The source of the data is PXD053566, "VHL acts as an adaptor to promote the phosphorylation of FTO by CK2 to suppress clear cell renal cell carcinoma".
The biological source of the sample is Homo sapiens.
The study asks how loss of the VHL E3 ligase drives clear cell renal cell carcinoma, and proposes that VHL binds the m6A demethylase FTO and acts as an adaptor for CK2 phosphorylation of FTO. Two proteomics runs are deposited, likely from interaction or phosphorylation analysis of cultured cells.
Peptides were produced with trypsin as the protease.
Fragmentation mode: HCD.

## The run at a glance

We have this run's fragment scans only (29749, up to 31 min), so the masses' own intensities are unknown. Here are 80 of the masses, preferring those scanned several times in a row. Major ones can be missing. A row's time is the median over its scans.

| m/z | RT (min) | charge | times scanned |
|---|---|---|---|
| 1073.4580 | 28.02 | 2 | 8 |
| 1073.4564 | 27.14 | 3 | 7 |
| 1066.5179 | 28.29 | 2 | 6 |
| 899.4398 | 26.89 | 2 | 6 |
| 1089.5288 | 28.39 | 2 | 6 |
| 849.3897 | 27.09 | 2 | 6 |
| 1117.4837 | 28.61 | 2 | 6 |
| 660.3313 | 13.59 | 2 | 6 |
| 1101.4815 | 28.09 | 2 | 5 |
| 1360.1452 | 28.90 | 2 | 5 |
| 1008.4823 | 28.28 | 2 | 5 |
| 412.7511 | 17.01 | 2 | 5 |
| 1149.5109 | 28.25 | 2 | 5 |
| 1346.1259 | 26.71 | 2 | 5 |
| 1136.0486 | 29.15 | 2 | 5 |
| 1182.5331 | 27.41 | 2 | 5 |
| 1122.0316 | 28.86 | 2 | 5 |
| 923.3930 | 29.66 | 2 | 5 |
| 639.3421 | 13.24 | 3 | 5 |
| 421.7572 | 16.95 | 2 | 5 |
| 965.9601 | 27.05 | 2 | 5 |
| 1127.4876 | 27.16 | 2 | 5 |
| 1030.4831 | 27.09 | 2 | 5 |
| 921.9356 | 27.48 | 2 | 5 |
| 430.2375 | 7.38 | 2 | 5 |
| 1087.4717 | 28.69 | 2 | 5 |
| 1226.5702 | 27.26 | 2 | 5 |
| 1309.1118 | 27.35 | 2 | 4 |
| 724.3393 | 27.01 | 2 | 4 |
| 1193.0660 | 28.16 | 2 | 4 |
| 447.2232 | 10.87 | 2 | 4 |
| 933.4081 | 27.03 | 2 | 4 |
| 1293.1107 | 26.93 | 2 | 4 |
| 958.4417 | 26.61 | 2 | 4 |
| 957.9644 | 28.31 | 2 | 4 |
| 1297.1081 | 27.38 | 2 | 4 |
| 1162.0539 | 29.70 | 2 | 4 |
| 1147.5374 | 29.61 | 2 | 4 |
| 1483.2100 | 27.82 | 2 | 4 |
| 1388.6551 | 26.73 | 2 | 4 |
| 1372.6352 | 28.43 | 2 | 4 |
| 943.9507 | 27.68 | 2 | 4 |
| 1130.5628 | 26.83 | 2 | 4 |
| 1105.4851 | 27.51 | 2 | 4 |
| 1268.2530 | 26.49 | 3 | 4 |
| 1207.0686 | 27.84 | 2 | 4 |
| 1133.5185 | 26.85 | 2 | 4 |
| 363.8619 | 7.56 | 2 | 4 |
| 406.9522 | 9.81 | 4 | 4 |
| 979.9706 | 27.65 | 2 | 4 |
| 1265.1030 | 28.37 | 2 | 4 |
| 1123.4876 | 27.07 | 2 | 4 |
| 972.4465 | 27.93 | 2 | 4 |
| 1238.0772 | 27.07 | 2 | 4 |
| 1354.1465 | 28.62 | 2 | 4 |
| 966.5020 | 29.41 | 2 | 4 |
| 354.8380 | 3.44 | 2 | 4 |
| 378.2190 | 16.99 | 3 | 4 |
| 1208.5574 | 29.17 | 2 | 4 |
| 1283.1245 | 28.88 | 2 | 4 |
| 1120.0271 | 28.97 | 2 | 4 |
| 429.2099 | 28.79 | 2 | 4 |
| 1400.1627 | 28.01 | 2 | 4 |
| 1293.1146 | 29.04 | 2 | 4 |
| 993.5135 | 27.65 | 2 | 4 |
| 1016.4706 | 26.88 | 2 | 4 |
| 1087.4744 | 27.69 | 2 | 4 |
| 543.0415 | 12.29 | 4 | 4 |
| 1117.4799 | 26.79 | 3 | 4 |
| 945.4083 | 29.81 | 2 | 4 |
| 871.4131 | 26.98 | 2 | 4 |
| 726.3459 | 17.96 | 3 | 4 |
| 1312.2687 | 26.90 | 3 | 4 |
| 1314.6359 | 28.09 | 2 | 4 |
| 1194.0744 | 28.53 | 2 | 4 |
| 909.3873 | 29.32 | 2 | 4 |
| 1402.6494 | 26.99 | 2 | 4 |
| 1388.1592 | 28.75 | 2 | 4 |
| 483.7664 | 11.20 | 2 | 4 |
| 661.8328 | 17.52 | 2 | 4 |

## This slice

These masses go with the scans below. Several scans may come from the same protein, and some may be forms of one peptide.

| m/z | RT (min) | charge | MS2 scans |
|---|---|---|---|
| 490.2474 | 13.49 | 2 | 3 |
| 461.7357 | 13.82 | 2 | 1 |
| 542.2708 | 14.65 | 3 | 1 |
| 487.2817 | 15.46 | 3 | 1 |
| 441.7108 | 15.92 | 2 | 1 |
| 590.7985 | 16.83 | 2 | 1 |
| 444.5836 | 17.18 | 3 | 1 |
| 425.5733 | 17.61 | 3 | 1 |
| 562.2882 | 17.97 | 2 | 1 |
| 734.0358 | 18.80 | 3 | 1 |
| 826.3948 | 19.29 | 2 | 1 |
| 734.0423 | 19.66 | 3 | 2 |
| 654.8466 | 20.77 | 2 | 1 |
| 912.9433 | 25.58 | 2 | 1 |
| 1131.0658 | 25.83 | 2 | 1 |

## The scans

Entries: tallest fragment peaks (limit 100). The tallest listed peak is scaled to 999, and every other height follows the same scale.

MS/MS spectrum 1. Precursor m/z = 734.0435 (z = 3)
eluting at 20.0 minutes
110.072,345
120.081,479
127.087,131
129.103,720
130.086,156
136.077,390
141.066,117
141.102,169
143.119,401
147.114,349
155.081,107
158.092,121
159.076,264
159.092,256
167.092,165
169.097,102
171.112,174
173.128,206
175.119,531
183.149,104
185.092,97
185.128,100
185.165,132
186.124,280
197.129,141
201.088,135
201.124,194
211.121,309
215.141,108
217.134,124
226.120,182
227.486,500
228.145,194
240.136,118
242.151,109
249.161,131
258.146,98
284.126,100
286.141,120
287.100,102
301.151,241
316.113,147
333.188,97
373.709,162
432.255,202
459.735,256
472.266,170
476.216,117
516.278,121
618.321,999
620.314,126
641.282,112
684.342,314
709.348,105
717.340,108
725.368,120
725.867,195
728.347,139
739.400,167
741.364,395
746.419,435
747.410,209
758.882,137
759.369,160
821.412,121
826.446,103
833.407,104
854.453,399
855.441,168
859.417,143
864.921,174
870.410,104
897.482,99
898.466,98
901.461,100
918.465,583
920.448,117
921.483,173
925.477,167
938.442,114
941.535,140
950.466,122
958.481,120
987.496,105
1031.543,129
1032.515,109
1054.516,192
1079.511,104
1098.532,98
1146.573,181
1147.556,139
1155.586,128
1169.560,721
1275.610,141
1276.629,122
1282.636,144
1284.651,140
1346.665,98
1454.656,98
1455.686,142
Best match: ARPFPDGLAEDID[Carbamidomethyl]KGEVSAR [fairly high]
Protein: Elongation factor 2 (EEF2, P13639)
Annotated peaks: 120.08 = immonium F, 141.07 = int(SA-18), 143.12 = int(GL-28), 158.09 = y(1)-17, 159.08 = int(SA), 171.11 = int(GL), 175.12 = y(1), 185.13 = int(LA), 186.12 = int(KG), 201.09 = int(AE), 211.12 = b(2)-17, 228.15 = b(2), 240.14 = int(VSA-18), 242.15 = int(GLA), 258.15 = int(VSA), 286.14 = int(ID[Carbamidomethyl]), 301.15 = y(6)-17(2+), 316.11 = int(AED), 333.19 = y(3), 373.71 = y(7)(2+), 432.26 = y(4), 459.74 = y(8)(2+), 472.27 = b(4), 516.28 = y(9)(2+), 618.32 = y(6), 684.34 = b(6), 741.36 = b(7), 746.42 = y(7), 758.88 = y(14)(2+), 854.45 = b(8), 864.92 = y(16)(2+), 918.47 = y(8), 925.48 = b(9), 938.44 = y(17)(2+), 1031.54 = y(9), 1054.52 = b(10), 1146.57 = y(10), 1169.56 = b(11), 1275.61 = y(11), 1282.64 = b(12), 1346.67 = y(12)

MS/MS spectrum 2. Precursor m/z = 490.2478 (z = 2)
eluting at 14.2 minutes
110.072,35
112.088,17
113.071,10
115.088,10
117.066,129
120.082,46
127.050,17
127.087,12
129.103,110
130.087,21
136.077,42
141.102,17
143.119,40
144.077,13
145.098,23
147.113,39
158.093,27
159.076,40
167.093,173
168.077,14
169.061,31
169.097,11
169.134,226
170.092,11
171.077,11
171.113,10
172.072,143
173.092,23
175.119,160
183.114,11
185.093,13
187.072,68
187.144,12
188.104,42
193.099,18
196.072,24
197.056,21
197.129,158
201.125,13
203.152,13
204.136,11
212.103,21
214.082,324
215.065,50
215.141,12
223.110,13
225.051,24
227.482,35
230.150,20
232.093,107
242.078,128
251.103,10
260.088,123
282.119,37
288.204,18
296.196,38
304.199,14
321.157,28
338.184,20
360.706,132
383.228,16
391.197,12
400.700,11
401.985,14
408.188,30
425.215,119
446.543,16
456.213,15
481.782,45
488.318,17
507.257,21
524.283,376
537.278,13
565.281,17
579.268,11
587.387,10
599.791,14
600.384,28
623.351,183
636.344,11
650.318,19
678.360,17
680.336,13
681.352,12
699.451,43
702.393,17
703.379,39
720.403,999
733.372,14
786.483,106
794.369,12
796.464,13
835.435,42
Best match: [Carbamidomethyl]-SDPVVSYR [fairly high]
Protein: Elongation factor 2 (EEF2, P13639)
Annotated peaks: 112.09 = immonium R-17, 117.07 = a(1), 136.08 = immonium Y, 158.09 = y(1)-17, 169.13 = int(PV-28), 175.12 = y(1), 197.13 = int(PV), 223.11 = int(SY-28), 232.09 = a(2), 242.08 = b(2)-18, 251.10 = int(SY), 260.09 = b(2), 296.20 = int(PVV), 321.16 = y(2)-17, 338.18 = y(2), 360.71 = y(6)(2+), 383.23 = int(PVVS), 408.19 = y(3)-17, 425.22 = y(3), 456.21 = b(4), 507.26 = y(4)-17, 524.28 = y(4), 623.35 = y(5), 702.39 = y(6)-18, 703.38 = y(6)-17, 720.40 = y(6), 835.44 = y(7)

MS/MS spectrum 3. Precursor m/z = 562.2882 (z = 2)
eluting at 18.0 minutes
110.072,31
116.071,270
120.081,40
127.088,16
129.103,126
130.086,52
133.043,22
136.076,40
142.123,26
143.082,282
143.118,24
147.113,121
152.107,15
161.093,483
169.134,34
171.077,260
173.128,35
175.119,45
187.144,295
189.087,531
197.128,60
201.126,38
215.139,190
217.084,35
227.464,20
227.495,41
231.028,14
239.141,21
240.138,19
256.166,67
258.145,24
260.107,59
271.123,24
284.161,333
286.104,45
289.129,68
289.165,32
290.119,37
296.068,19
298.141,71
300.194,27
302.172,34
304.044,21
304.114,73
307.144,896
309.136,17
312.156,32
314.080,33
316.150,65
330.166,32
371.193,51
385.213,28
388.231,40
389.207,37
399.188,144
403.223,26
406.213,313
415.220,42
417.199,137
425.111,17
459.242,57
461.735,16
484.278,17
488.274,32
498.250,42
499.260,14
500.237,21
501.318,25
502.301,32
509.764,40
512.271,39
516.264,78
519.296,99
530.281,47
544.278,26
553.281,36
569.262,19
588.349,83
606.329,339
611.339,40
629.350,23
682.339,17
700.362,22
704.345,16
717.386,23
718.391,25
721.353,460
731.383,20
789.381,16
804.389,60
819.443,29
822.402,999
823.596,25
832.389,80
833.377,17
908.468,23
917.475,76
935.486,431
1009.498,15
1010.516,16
Best match: STLTDSLVC[Carbamidomethyl]K [high]
Protein: Elongation factor 2 (EEF2, P13639)
Annotated peaks: 129.10 = y(1)-18, 130.09 = y(1)-17, 133.04 = immonium C(cam), 147.11 = y(1), 161.09 = a(2), 171.08 = b(2)-18, 173.13 = int(SL-28), 187.14 = int(TL-28), 189.09 = b(2), 197.13 = int(TL-18), 201.13 = int(SL), 215.14 = int(TL), 217.08 = int(TD), 260.11 = int(VC[Carbamidomethyl]), 284.16 = b(3)-18, 286.10 = int(TDS-18), 290.12 = y(2)-17, 298.14 = int(DSL-18), 300.19 = int(SLV), 302.17 = b(3), 304.11 = int(TDS), 307.14 = y(2), 312.16 = int(LTD-18), 316.15 = int(DSL), 330.17 = int(LTD), 385.21 = b(4)-18, 403.22 = b(4), 406.21 = y(3), 415.22 = int(DSLV), 417.20 = int(LTDS), 459.24 = y(8)-18(2+), 500.24 = b(5)-18, 509.76 = y(9)-18(2+), 519.30 = y(4), 553.28 = p-18(2+), 606.33 = y(5), 721.35 = y(6), 804.39 = y(7)-18, 822.40 = y(7), 917.48 = y(8)-18, 935.49 = y(8)

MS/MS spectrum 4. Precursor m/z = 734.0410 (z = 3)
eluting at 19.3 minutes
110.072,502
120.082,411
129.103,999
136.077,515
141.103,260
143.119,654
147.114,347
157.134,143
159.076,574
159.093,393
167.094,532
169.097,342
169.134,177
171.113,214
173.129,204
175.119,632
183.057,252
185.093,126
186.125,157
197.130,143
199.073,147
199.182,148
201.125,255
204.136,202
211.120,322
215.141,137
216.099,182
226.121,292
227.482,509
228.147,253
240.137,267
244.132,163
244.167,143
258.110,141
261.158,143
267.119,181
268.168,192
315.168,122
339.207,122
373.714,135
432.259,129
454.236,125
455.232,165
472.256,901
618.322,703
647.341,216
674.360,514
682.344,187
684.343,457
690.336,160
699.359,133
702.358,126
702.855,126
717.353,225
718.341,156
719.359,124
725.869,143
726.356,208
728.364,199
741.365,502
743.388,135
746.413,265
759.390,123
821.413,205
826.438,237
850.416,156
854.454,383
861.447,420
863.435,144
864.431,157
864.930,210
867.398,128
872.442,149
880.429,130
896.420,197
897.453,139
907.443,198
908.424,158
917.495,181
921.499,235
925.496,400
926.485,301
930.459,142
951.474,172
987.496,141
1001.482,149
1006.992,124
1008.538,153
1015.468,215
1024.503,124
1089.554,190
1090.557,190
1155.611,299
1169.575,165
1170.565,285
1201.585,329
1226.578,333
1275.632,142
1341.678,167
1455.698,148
The same precursor as scan 1. A modification may sit on another residue here, which would move the fragments between the two sites. Shared peaks include that scan's b(9), y(1), y(4), y(6), y(7), y(7)(2+), y(11) and y(16)(2+).
Best match: ARPFPDGLAE[Carbamidomethyl]DIDKGEVSAR [medium]; ARPFPDGLAED[Carbamidomethyl]IDKGEVSAR [very low]
Too few site-determining ions to place the modification firmly.
Protein: Elongation factor 2 (EEF2, P13639), if the peptide is right
Annotated peaks, assuming the first: 120.08 = immonium F, 175.12 = y(1), 211.12 = b(2)-17, 228.15 = b(2), 315.17 = int(KGE), 373.71 = y(7)(2+), 432.26 = y(4), 454.24 = b(9)-18(2+), 455.23 = b(4)-17, 618.32 = y(6), 684.34 = b(6), 728.36 = p-17(3+), 741.37 = b(7), 746.41 = y(7), 854.45 = b(8), 861.45 = y(8), 864.93 = y(16)(2+), 925.50 = b(9), 1089.55 = y(10), 1090.56 = y(10) 13C, 1226.58 = b(11), 1275.63 = y(11)

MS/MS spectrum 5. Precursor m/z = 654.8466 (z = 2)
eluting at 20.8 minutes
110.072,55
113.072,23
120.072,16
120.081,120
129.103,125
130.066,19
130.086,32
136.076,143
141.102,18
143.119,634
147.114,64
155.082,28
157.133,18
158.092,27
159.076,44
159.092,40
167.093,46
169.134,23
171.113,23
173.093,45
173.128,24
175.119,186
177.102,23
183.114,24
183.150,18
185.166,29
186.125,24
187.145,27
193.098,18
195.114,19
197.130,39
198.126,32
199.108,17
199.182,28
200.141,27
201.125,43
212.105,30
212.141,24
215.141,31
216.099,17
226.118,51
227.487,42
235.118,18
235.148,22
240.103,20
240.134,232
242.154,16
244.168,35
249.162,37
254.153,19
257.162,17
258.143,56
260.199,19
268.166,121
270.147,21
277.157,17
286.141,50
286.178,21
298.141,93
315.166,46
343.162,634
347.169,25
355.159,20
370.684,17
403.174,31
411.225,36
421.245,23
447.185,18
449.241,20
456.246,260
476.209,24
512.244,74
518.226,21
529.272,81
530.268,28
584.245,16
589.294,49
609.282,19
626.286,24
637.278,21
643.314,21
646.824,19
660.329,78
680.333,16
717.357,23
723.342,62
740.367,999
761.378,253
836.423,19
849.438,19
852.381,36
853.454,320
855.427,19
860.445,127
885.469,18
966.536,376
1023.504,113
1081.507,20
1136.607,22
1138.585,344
Best match: ATLYVTAIED[Carbamidomethyl]R [medium]
Protein: Protein arginine N-methyltransferase 1 (PRMT1, Q99873), if the peptide is right
Annotated peaks: 136.08 = immonium Y, 155.08 = b(2)-18, 158.09 = y(1)-17, 173.09 = b(2), 175.12 = y(1), 268.17 = b(3)-18, 286.18 = b(3), 347.17 = y(2), 421.25 = a(4), 449.24 = b(4), 476.21 = y(3), 589.29 = y(4), 643.31 = y(5)-17, 660.33 = y(5), 761.38 = y(6), 860.45 = y(7), 1023.50 = y(8), 1136.61 = y(9)

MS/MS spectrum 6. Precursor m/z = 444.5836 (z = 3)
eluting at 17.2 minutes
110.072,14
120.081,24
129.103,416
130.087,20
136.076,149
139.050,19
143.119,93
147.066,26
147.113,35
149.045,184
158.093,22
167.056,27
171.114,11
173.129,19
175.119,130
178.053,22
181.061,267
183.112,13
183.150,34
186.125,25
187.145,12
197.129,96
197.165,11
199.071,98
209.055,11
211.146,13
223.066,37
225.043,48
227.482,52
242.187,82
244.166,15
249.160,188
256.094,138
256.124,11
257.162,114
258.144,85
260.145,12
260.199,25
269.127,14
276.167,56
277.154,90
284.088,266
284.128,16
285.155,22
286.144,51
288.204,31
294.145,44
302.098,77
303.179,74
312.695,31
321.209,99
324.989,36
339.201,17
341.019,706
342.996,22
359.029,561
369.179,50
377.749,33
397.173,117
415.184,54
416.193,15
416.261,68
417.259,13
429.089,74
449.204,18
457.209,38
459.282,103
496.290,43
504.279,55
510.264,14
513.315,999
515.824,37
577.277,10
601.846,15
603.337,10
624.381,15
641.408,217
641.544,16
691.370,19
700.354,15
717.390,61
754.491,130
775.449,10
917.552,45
Best match: ED[Carbamidomethyl]LYLKPIQR [medium]; E[Carbamidomethyl]DLYLKPIQR [very low]
Too few site-determining ions to place the modification firmly.
Protein: Elongation factor 2 (EEF2, P13639)
Annotated peaks, assuming the first: 136.08 = immonium Y, 158.09 = y(1)-17, 175.12 = y(1), 257.16 = y(4)(2+), 284.09 = b(2)-18, 302.10 = b(2), 303.18 = y(2), 312.70 = y(5)-17(2+), 321.21 = y(5)(2+), 339.20 = int(PIQ), 377.75 = y(6)(2+), 397.17 = b(3)-18, 415.18 = b(3), 416.26 = y(3), 449.20 = int(D[Carbamidomethyl]LY), 459.28 = y(7)(2+), 496.29 = y(4)-17, 513.32 = y(4), 515.82 = y(8)(2+), 601.85 = y(9)(2+), 624.38 = y(5)-17, 641.41 = y(5), 754.49 = y(6), 917.55 = y(7)

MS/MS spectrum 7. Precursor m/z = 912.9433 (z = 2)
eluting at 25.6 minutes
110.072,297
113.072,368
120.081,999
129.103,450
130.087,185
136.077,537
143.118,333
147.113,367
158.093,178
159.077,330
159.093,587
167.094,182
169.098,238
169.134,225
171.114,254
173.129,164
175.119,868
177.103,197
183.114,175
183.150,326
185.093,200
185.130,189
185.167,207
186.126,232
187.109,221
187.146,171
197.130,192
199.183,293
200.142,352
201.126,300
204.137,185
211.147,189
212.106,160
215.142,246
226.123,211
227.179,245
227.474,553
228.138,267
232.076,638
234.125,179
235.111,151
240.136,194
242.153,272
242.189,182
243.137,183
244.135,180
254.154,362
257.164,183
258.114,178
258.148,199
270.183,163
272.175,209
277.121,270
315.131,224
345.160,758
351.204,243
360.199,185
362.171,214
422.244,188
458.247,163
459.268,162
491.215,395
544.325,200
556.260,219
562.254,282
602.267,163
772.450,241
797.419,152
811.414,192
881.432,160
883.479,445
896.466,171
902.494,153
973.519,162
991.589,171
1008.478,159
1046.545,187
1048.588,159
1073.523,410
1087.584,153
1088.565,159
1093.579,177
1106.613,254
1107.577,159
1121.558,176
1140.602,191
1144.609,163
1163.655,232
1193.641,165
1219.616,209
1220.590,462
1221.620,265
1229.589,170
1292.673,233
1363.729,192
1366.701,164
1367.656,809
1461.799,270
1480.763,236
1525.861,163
Best match: AC[Carbamidomethyl]LIFFD[Carbamidomethyl]EIDAIGGAR [very low]; AC[Carbamidomethyl]LIFFDEID[Carbamidomethyl]AIGGAR [very low]; AC[Carbamidomethyl]LIFFDE[Carbamidomethyl]IDAIGGAR [very low]
Too few site-determining ions to place the modification firmly.
Protein: 26S proteasome regulatory subunit 7 (PSMC2, P35998), if the peptide is right
Annotated peaks, assuming the first: 120.08 = immonium F, 158.09 = y(1)-17, 175.12 = y(1), 232.08 = b(2), 345.16 = b(3), 360.20 = y(4), 458.25 = b(4), 544.33 = y(6), 562.25 = int(FD[Carbamidomethyl]EI), 797.42 = y(14)(2+), 883.48 = y(9)-18, 1073.52 = y(10), 1220.59 = y(11), 1367.66 = y(12), 1480.76 = y(13)

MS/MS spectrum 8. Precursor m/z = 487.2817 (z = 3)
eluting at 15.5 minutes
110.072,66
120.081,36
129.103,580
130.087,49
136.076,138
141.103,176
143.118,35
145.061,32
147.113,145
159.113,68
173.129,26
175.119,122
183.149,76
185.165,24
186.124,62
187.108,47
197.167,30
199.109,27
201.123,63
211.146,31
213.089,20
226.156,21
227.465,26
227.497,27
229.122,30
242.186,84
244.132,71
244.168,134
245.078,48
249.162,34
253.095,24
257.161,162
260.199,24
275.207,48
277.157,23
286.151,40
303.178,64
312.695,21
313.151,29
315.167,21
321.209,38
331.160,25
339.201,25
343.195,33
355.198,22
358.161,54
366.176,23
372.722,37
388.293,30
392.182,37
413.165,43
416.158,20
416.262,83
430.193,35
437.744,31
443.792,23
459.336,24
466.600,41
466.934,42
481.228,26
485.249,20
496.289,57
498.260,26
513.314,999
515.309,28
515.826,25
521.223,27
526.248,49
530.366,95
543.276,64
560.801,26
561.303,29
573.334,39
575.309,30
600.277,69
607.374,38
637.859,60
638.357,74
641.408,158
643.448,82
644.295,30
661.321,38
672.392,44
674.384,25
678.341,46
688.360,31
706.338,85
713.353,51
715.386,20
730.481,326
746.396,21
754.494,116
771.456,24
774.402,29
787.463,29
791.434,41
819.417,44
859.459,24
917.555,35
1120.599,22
Best match: [Carbamidomethyl]-KEDLYLKPIQR [low]; KE[Carbamidomethyl]DLYLKPIQR [very low]; K[Carbamidomethyl]EDLYLKPIQR [very low]
Too few site-determining ions to place the modification firmly.
Protein: Elongation factor 2 (EEF2, P13639)
Annotated peaks, assuming the first: 136.08 = immonium Y, 175.12 = y(1), 186.12 = b(1), 257.16 = y(4)(2+), 286.15 = y(2)-17, 303.18 = y(2), 312.70 = y(5)-17(2+), 315.17 = b(2), 321.21 = y(5)(2+), 339.20 = int(PIQ), 358.16 = int(EDL), 392.18 = int(DLY), 413.17 = b(3)-17, 416.26 = y(3), 430.19 = b(3), 496.29 = y(4)-17, 513.31 = y(4), 515.83 = y(8)(2+), 521.22 = int(EDLY), 526.25 = b(4)-17, 543.28 = b(4), 573.33 = y(9)(2+), 637.86 = y(10)(2+), 638.36 = y(10)(2+) 13C, 641.41 = y(5), 678.34 = a(5), 706.34 = b(5), 754.49 = y(6), 791.43 = a(6), 819.42 = b(6), 917.56 = y(7)

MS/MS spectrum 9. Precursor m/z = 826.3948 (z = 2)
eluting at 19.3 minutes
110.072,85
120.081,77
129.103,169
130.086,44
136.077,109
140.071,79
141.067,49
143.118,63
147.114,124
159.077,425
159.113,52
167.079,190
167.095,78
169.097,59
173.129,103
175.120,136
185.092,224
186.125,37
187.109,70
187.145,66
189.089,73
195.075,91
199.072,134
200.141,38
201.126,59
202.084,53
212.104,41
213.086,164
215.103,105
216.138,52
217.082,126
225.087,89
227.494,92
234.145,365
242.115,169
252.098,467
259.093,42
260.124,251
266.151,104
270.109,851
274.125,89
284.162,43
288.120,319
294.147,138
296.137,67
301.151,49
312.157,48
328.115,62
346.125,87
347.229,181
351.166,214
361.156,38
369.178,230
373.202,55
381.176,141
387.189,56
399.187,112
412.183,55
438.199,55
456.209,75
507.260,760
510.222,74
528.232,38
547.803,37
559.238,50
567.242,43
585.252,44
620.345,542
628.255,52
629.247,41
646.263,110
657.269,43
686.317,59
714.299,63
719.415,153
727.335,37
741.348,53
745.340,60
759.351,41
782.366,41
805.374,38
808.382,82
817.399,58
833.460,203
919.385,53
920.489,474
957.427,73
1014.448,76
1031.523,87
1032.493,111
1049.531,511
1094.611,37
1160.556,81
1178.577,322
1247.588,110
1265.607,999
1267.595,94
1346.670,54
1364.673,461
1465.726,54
Best match: E[Carbamidomethyl]TVSEESNVLC[Carbamidomethyl]LSK [low]; [Carbamidomethyl]-ETVSEESNVLC[Carbamidomethyl]LSK [very low]
Too few site-determining ions to place the modification firmly.
Protein: Elongation factor 2 (EEF2, P13639)
Annotated peaks, assuming the first: 129.10 = y(1)-18, 130.09 = y(1)-17, 147.11 = y(1), 159.08 = a(1), 159.11 = int(VS-28), 169.10 = int(VS-18), 173.13 = int(TV-28), 187.11 = int(VS), 189.09 = int(SE-28), 199.07 = int(SE-18), 201.13 = int(TV), 202.08 = int(SN), 216.14 = y(2)-18, 217.08 = int(SE), 234.15 = y(2), 259.09 = int(EE), 260.12 = a(2), 270.11 = b(2)-18, 274.13 = int(LC[Carbamidomethyl]), 288.12 = b(2), 301.15 = int(SNV), 328.12 = int(SEE-18), 346.13 = int(SEE), 347.23 = y(3), 361.16 = int(C[Carbamidomethyl]LS), 369.18 = b(3)-18, 387.19 = b(3), 456.21 = b(4)-18, 507.26 = y(4), 585.25 = b(5)-18, 620.35 = y(5), 714.30 = b(6)-18, 719.42 = y(6), 817.40 = p-18(2+), 833.46 = y(7), 920.49 = y(8), 1014.45 = b(9)-18, 1031.52 = y(9)-18, 1049.53 = y(9), 1160.56 = y(10)-18, 1178.58 = y(10), 1247.59 = y(11)-18, 1265.61 = y(11), 1346.67 = y(12)-18, 1364.67 = y(12), 1465.73 = y(13)

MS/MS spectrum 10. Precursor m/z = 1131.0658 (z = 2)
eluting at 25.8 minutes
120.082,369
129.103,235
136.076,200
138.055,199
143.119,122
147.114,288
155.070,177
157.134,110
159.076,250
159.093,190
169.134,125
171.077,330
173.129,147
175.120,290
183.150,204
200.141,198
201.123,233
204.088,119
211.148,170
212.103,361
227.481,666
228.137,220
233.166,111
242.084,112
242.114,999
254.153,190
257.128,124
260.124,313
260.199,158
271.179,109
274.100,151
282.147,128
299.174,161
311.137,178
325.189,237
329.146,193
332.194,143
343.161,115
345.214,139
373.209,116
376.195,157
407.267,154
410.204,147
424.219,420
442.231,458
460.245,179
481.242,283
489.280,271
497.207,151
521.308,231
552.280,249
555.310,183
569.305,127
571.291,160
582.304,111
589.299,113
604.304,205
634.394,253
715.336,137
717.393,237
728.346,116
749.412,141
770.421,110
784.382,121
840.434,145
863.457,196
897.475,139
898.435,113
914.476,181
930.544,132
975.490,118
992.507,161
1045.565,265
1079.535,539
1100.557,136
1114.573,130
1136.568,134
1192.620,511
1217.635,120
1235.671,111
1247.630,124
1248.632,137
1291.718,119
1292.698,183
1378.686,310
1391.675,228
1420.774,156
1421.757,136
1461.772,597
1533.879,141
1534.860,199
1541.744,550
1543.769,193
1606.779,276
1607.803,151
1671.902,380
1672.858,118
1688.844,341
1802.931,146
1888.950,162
Best match: STAISLFYE[Carbamidomethyl]LSENDLNFIK [fairly high]
Protein: Elongation factor 2 (EEF2, P13639)
Annotated peaks: 120.08 = immonium F, 129.10 = y(1)-18, 136.08 = immonium Y, 147.11 = y(1), 171.08 = b(2)-18, 242.11 = b(3)-18, 260.12 = b(3), 260.20 = y(2), 343.16 = int(NDL), 345.21 = a(4), 373.21 = b(4), 407.27 = y(3), 442.23 = b(5)-18, 460.25 = b(5), 497.21 = int(FYE[Carbamidomethyl]), 521.31 = y(4), 555.31 = b(6)-18, 634.39 = y(5), 749.41 = y(6), 863.46 = y(7), 975.49 = y(8)-17, 992.51 = y(8), 1079.54 = y(9), 1192.62 = y(10), 1378.69 = y(11), 1541.74 = y(12), 1688.84 = y(13), 1888.95 = y(15)

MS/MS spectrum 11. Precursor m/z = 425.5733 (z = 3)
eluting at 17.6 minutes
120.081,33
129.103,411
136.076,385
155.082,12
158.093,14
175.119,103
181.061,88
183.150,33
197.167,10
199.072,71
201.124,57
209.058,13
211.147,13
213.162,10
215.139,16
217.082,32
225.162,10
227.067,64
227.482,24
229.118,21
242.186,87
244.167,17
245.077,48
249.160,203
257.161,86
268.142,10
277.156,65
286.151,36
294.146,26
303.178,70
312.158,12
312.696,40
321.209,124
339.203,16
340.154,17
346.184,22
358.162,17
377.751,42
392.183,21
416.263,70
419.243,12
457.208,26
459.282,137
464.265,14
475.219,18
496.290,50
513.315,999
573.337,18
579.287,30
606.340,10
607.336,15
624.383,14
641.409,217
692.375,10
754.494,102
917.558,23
Best match: EDLYLKPIQR [high]
Protein: Elongation factor 2 (EEF2, P13639)
Annotated peaks: 136.08 = immonium Y, 158.09 = y(1)-17, 175.12 = y(1), 183.15 = int(PI-28), 201.12 = int(DL-28), 211.15 = int(PI), 217.08 = a(2), 227.07 = b(2)-18, 229.12 = int(DL), 242.19 = int(LK), 245.08 = b(2), 249.16 = int(LY-28), 257.16 = y(4)(2+), 277.16 = int(LY), 286.15 = y(2)-17, 303.18 = y(2), 312.70 = y(5)-17(2+), 321.21 = y(5)(2+), 339.20 = int(PIQ), 340.15 = b(3)-18, 358.16 = b(3), 377.75 = y(6)(2+), 392.18 = int(DLY), 416.26 = y(3), 459.28 = y(7)(2+), 496.29 = y(4)-17, 513.32 = y(4), 573.34 = y(9)(2+), 624.38 = y(5)-17, 641.41 = y(5), 754.49 = y(6), 917.56 = y(7)

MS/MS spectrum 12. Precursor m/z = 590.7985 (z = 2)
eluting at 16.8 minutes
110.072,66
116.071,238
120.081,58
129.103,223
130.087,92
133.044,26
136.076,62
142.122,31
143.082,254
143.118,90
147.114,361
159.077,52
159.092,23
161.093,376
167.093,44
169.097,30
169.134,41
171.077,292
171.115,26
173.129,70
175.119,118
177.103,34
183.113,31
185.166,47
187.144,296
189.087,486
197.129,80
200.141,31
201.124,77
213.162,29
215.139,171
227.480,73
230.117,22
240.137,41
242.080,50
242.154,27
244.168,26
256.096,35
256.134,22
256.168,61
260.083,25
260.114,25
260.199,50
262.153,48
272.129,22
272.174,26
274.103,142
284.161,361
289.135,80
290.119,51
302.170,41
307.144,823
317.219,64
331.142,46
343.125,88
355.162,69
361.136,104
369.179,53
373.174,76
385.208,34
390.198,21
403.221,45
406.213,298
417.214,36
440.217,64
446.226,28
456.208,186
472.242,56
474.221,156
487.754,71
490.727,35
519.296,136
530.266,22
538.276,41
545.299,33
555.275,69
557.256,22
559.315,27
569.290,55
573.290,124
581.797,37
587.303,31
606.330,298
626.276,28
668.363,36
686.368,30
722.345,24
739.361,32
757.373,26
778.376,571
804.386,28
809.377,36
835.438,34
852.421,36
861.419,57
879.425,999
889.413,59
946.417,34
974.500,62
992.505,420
Compared with scan 3, the neutral mass is about 57.02 Da heavier. Shared peaks include scan 3's b(2), b(3), b(4), y(1), y(2), y(3), y(4) and y(5). Shifted by that mass: that scan's y(6) to 778.38, y(7) to 879.43, y(8) to 992.51.
Best match: STLTD[Carbamidomethyl]SLVC[Carbamidomethyl]K [fairly high]
Protein: Elongation factor 2 (EEF2, P13639)
Annotated peaks: 129.10 = y(1)-18, 130.09 = y(1)-17, 133.04 = immonium C(cam), 147.11 = y(1), 161.09 = a(2), 171.08 = b(2)-18, 173.13 = int(SL-28), 183.11 = int(SL-18), 185.17 = int(LV-28), 187.14 = int(TL-28), 189.09 = b(2), 197.13 = int(TL-18), 201.12 = int(SL), 213.16 = int(LV), 215.14 = int(TL), 274.10 = int(TD[Carbamidomethyl]), 284.16 = b(3)-18, 289.14 = y(2)-18, 290.12 = y(2)-17, 302.17 = b(3), 307.14 = y(2), 343.13 = int(TD[Carbamidomethyl]S-18), 355.16 = int(D[Carbamidomethyl]SL-18), 361.14 = int(TD[Carbamidomethyl]S), 373.17 = int(D[Carbamidomethyl]SL), 385.21 = b(4)-18, 403.22 = b(4), 406.21 = y(3), 440.22 = y(7)(2+), 472.24 = int(D[Carbamidomethyl]SLV), 474.22 = int(LTD[Carbamidomethyl]S), 487.75 = y(8)-18(2+), 519.30 = y(4), 538.28 = y(9)-18(2+), 557.26 = b(5)-18, 581.80 = p-18(2+), 606.33 = y(5), 757.37 = b(7)-18, 778.38 = y(6), 861.42 = y(7)-18, 879.43 = y(7), 974.50 = y(8)-18, 992.51 = y(8)

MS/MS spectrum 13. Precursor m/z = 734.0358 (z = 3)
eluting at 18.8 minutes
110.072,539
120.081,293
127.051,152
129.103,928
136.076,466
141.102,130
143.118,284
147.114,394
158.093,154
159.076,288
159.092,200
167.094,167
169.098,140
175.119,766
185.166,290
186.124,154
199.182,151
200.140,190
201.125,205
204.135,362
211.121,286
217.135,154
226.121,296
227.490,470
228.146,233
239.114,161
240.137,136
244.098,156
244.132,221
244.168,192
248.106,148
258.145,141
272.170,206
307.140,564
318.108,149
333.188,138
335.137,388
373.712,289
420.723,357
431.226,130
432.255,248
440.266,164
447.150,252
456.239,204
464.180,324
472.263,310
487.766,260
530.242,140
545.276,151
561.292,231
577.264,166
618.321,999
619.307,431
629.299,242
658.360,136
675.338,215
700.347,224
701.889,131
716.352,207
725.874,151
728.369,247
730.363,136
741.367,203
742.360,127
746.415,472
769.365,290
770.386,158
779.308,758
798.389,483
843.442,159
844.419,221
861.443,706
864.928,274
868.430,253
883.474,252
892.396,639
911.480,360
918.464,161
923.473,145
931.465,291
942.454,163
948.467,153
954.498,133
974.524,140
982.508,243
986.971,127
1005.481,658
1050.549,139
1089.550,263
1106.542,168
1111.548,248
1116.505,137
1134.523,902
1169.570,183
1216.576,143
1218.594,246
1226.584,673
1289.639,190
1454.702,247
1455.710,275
The same precursor as scan 1. A modification may sit on another residue here, which would move the fragments between the two sites. Recurring here: that scan's b(4), y(1), y(3), y(4), y(6), y(7), y(7)(2+) and y(16)(2+).
Best match: ARPFPD[Carbamidomethyl]GLAEDIDKGEVSAR [medium]
Protein: Elongation factor 2 (EEF2, P13639), if the peptide is right
Annotated peaks: 120.08 = immonium F, 158.09 = y(1)-17, 175.12 = y(1), 211.12 = b(2)-17, 228.15 = b(2), 258.15 = int(VSA), 333.19 = y(3), 373.71 = y(7)(2+), 431.23 = y(8)(2+), 432.26 = y(4), 456.24 = b(8)(2+), 472.26 = b(4), 487.77 = y(9)(2+), 545.28 = y(10)(2+), 561.29 = y(5), 618.32 = y(6), 728.37 = p-17(3+), 730.36 = y(14)(2+), 741.37 = b(6), 746.42 = y(7), 798.39 = b(7), 843.44 = y(8)-18, 844.42 = y(8)-17, 861.44 = y(8), 864.93 = y(16)(2+), 883.47 = a(8), 911.48 = b(8), 974.52 = y(9), 982.51 = b(9), 986.97 = y(18)(2+), 1089.55 = y(10), 1111.55 = b(10), 1218.59 = y(11), 1226.58 = b(11), 1289.64 = y(12), 1454.70 = b(13), 1455.71 = b(13) 13C

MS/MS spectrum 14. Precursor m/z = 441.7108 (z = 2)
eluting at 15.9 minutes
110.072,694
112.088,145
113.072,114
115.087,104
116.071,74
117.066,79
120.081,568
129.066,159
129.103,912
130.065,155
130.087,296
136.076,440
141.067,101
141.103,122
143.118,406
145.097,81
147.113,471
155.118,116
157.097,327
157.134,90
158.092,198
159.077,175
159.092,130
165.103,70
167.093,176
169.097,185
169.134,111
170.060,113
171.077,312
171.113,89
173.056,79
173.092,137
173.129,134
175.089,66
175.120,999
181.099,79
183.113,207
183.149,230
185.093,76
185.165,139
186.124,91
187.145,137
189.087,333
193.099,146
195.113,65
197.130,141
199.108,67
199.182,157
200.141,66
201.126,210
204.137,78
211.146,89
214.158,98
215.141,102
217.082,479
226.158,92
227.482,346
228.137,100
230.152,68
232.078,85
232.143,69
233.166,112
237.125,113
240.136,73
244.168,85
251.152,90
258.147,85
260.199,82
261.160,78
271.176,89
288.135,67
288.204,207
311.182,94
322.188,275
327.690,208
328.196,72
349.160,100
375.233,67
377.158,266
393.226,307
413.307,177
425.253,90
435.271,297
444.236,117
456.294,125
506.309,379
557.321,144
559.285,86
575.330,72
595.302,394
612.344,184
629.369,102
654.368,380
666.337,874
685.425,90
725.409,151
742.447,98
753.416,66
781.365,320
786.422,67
Best match: TDAC[Carbamidomethyl]FIR [high]
Protein: 26S proteasome regulatory subunit 7 (PSMC2, P35998)
Annotated peaks: 112.09 = immonium R-17, 120.08 = immonium F, 158.09 = y(1)-17, 175.12 = y(1), 189.09 = a(2), 217.08 = b(2), 271.18 = y(2)-17, 288.20 = y(2), 435.27 = y(3), 595.30 = y(4), 666.34 = y(5), 781.37 = y(6)

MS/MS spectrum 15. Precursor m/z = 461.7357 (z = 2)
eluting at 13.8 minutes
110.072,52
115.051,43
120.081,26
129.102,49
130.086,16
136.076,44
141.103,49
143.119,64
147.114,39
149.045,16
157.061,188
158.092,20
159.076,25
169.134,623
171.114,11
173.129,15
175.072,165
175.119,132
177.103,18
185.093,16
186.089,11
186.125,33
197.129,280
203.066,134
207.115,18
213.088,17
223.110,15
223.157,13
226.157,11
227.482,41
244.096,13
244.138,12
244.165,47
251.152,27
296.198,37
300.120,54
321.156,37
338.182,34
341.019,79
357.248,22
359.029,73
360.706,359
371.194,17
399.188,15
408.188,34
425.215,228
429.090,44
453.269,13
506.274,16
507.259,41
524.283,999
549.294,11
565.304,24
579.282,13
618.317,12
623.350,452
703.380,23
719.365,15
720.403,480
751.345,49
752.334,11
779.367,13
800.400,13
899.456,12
Against scan 2, the neutral mass is about 57.02 Da lighter. Shared peaks include scan 2's y(1), y(2), y(3), y(4), y(5), y(6) and y(6)(2+). Moved by the same mass: that scan's b(2) to 203.07, b(4) to 399.19.
Best match: SDPVVSYR [high]
Protein: Elongation factor 2 (EEF2, P13639)
Annotated peaks: 136.08 = immonium Y, 158.09 = y(1)-17, 169.13 = int(PV-28), 175.07 = a(2), 175.12 = y(1), 185.09 = int(DP-28), 197.13 = int(PV), 203.07 = b(2), 213.09 = int(DP), 296.20 = int(PVV), 300.12 = b(3), 321.16 = y(2)-17, 338.18 = y(2), 360.71 = y(6)(2+), 371.19 = a(4), 399.19 = b(4), 408.19 = y(3)-17, 425.22 = y(3), 506.27 = y(4)-18, 507.26 = y(4)-17, 524.28 = y(4), 623.35 = y(5), 703.38 = y(6)-17, 720.40 = y(6)

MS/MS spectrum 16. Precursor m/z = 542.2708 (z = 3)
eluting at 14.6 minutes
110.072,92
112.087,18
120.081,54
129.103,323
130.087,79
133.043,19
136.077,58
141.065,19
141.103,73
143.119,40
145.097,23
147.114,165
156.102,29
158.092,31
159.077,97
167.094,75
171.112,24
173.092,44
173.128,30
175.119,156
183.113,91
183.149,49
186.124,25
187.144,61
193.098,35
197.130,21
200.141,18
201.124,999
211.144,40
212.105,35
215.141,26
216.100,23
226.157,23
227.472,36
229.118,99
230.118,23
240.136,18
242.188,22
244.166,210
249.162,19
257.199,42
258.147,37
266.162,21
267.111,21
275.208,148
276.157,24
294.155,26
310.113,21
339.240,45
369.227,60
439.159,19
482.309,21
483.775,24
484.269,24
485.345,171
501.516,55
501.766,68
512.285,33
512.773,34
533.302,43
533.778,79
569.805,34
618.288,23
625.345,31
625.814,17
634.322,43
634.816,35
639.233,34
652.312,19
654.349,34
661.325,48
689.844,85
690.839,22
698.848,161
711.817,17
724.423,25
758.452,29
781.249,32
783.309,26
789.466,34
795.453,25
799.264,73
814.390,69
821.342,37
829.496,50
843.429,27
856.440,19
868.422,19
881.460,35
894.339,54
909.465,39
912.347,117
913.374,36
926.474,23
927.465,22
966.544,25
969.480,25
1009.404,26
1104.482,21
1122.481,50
Best match: DLEED[Carbamidomethyl]HAC[Carbamidomethyl]IPIKK [low]; DLEEDH[Carbamidomethyl]AC[Carbamidomethyl]IPIKK [very low]
Too few site-determining ions to place the modification firmly.
Protein: Elongation factor 2 (EEF2, P13639), if the peptide is right
Annotated peaks, assuming the first: 110.07 = immonium H, 129.10 = y(1)-18, 130.09 = y(1)-17, 133.04 = immonium C(cam), 147.11 = y(1), 201.12 = a(2), 229.12 = b(2), 257.20 = y(2)-18, 275.21 = y(2), 339.24 = int(PIK), 439.16 = int(ED[Carbamidomethyl]H), 483.78 = y(8)(2+), 485.35 = y(4), 569.81 = y(9)(2+), 625.81 = y(10)-17(2+), 634.32 = y(10)(2+), 689.84 = y(11)-18(2+), 698.85 = y(11)(2+), 758.45 = y(6), 829.50 = y(7), 966.54 = y(8)

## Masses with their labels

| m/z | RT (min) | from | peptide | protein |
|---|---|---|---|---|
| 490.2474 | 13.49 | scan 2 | [Carbamidomethyl]-SDPVVSYR | EEF2 |
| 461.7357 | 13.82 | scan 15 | SDPVVSYR | EEF2 |
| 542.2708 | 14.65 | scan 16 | DLEED[Carbamidomethyl]HAC[Carbamidomethyl]IPIKK (uncertain) | EEF2, if the peptide is right |
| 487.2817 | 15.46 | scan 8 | [Carbamidomethyl]-KEDLYLKPIQR (site uncertain) | EEF2 |
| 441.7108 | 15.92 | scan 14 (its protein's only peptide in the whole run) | TDAC[Carbamidomethyl]FIR | PSMC2 (rests on one peptide) |
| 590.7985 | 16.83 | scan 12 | STLTD[Carbamidomethyl]SLVC[Carbamidomethyl]K | EEF2 |
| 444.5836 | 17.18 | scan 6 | ED[Carbamidomethyl]LYLKPIQR (site uncertain) | EEF2 |
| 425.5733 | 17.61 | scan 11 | EDLYLKPIQR | EEF2 |
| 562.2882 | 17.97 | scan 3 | STLTDSLVC[Carbamidomethyl]K | EEF2 |
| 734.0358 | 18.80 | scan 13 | ARPFPD[Carbamidomethyl]GLAEDIDKGEVSAR (uncertain) | EEF2, if the peptide is right |
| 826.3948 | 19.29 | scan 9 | E[Carbamidomethyl]TVSEESNVLC[Carbamidomethyl]LSK (site uncertain) | EEF2 |
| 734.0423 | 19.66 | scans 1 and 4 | ARPFPDGLAEDID[Carbamidomethyl]KGEVSAR | EEF2 |
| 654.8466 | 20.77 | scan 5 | ATLYVTAIED[Carbamidomethyl]R (uncertain) | PRMT1, if the peptide is right |
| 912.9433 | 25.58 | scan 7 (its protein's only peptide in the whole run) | AC[Carbamidomethyl]LIFFD[Carbamidomethyl]EIDAIGGAR (only a guess) | PSMC2, if the peptide is right (rests on one peptide) |
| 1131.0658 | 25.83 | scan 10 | STAISLFYE[Carbamidomethyl]LSENDLNFIK | EEF2 |

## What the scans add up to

- Scans 1, 2, 3, 6, 8, 9, 10, 11, 12 and 15: 7 peptides of Elongation factor 2 (EEF2, P13639). These scans cover residues 33-42, 72-90, 439-449, 573-594 and 606-625 of its 858 residues. Scans 4, 13 and 16 may belong here too.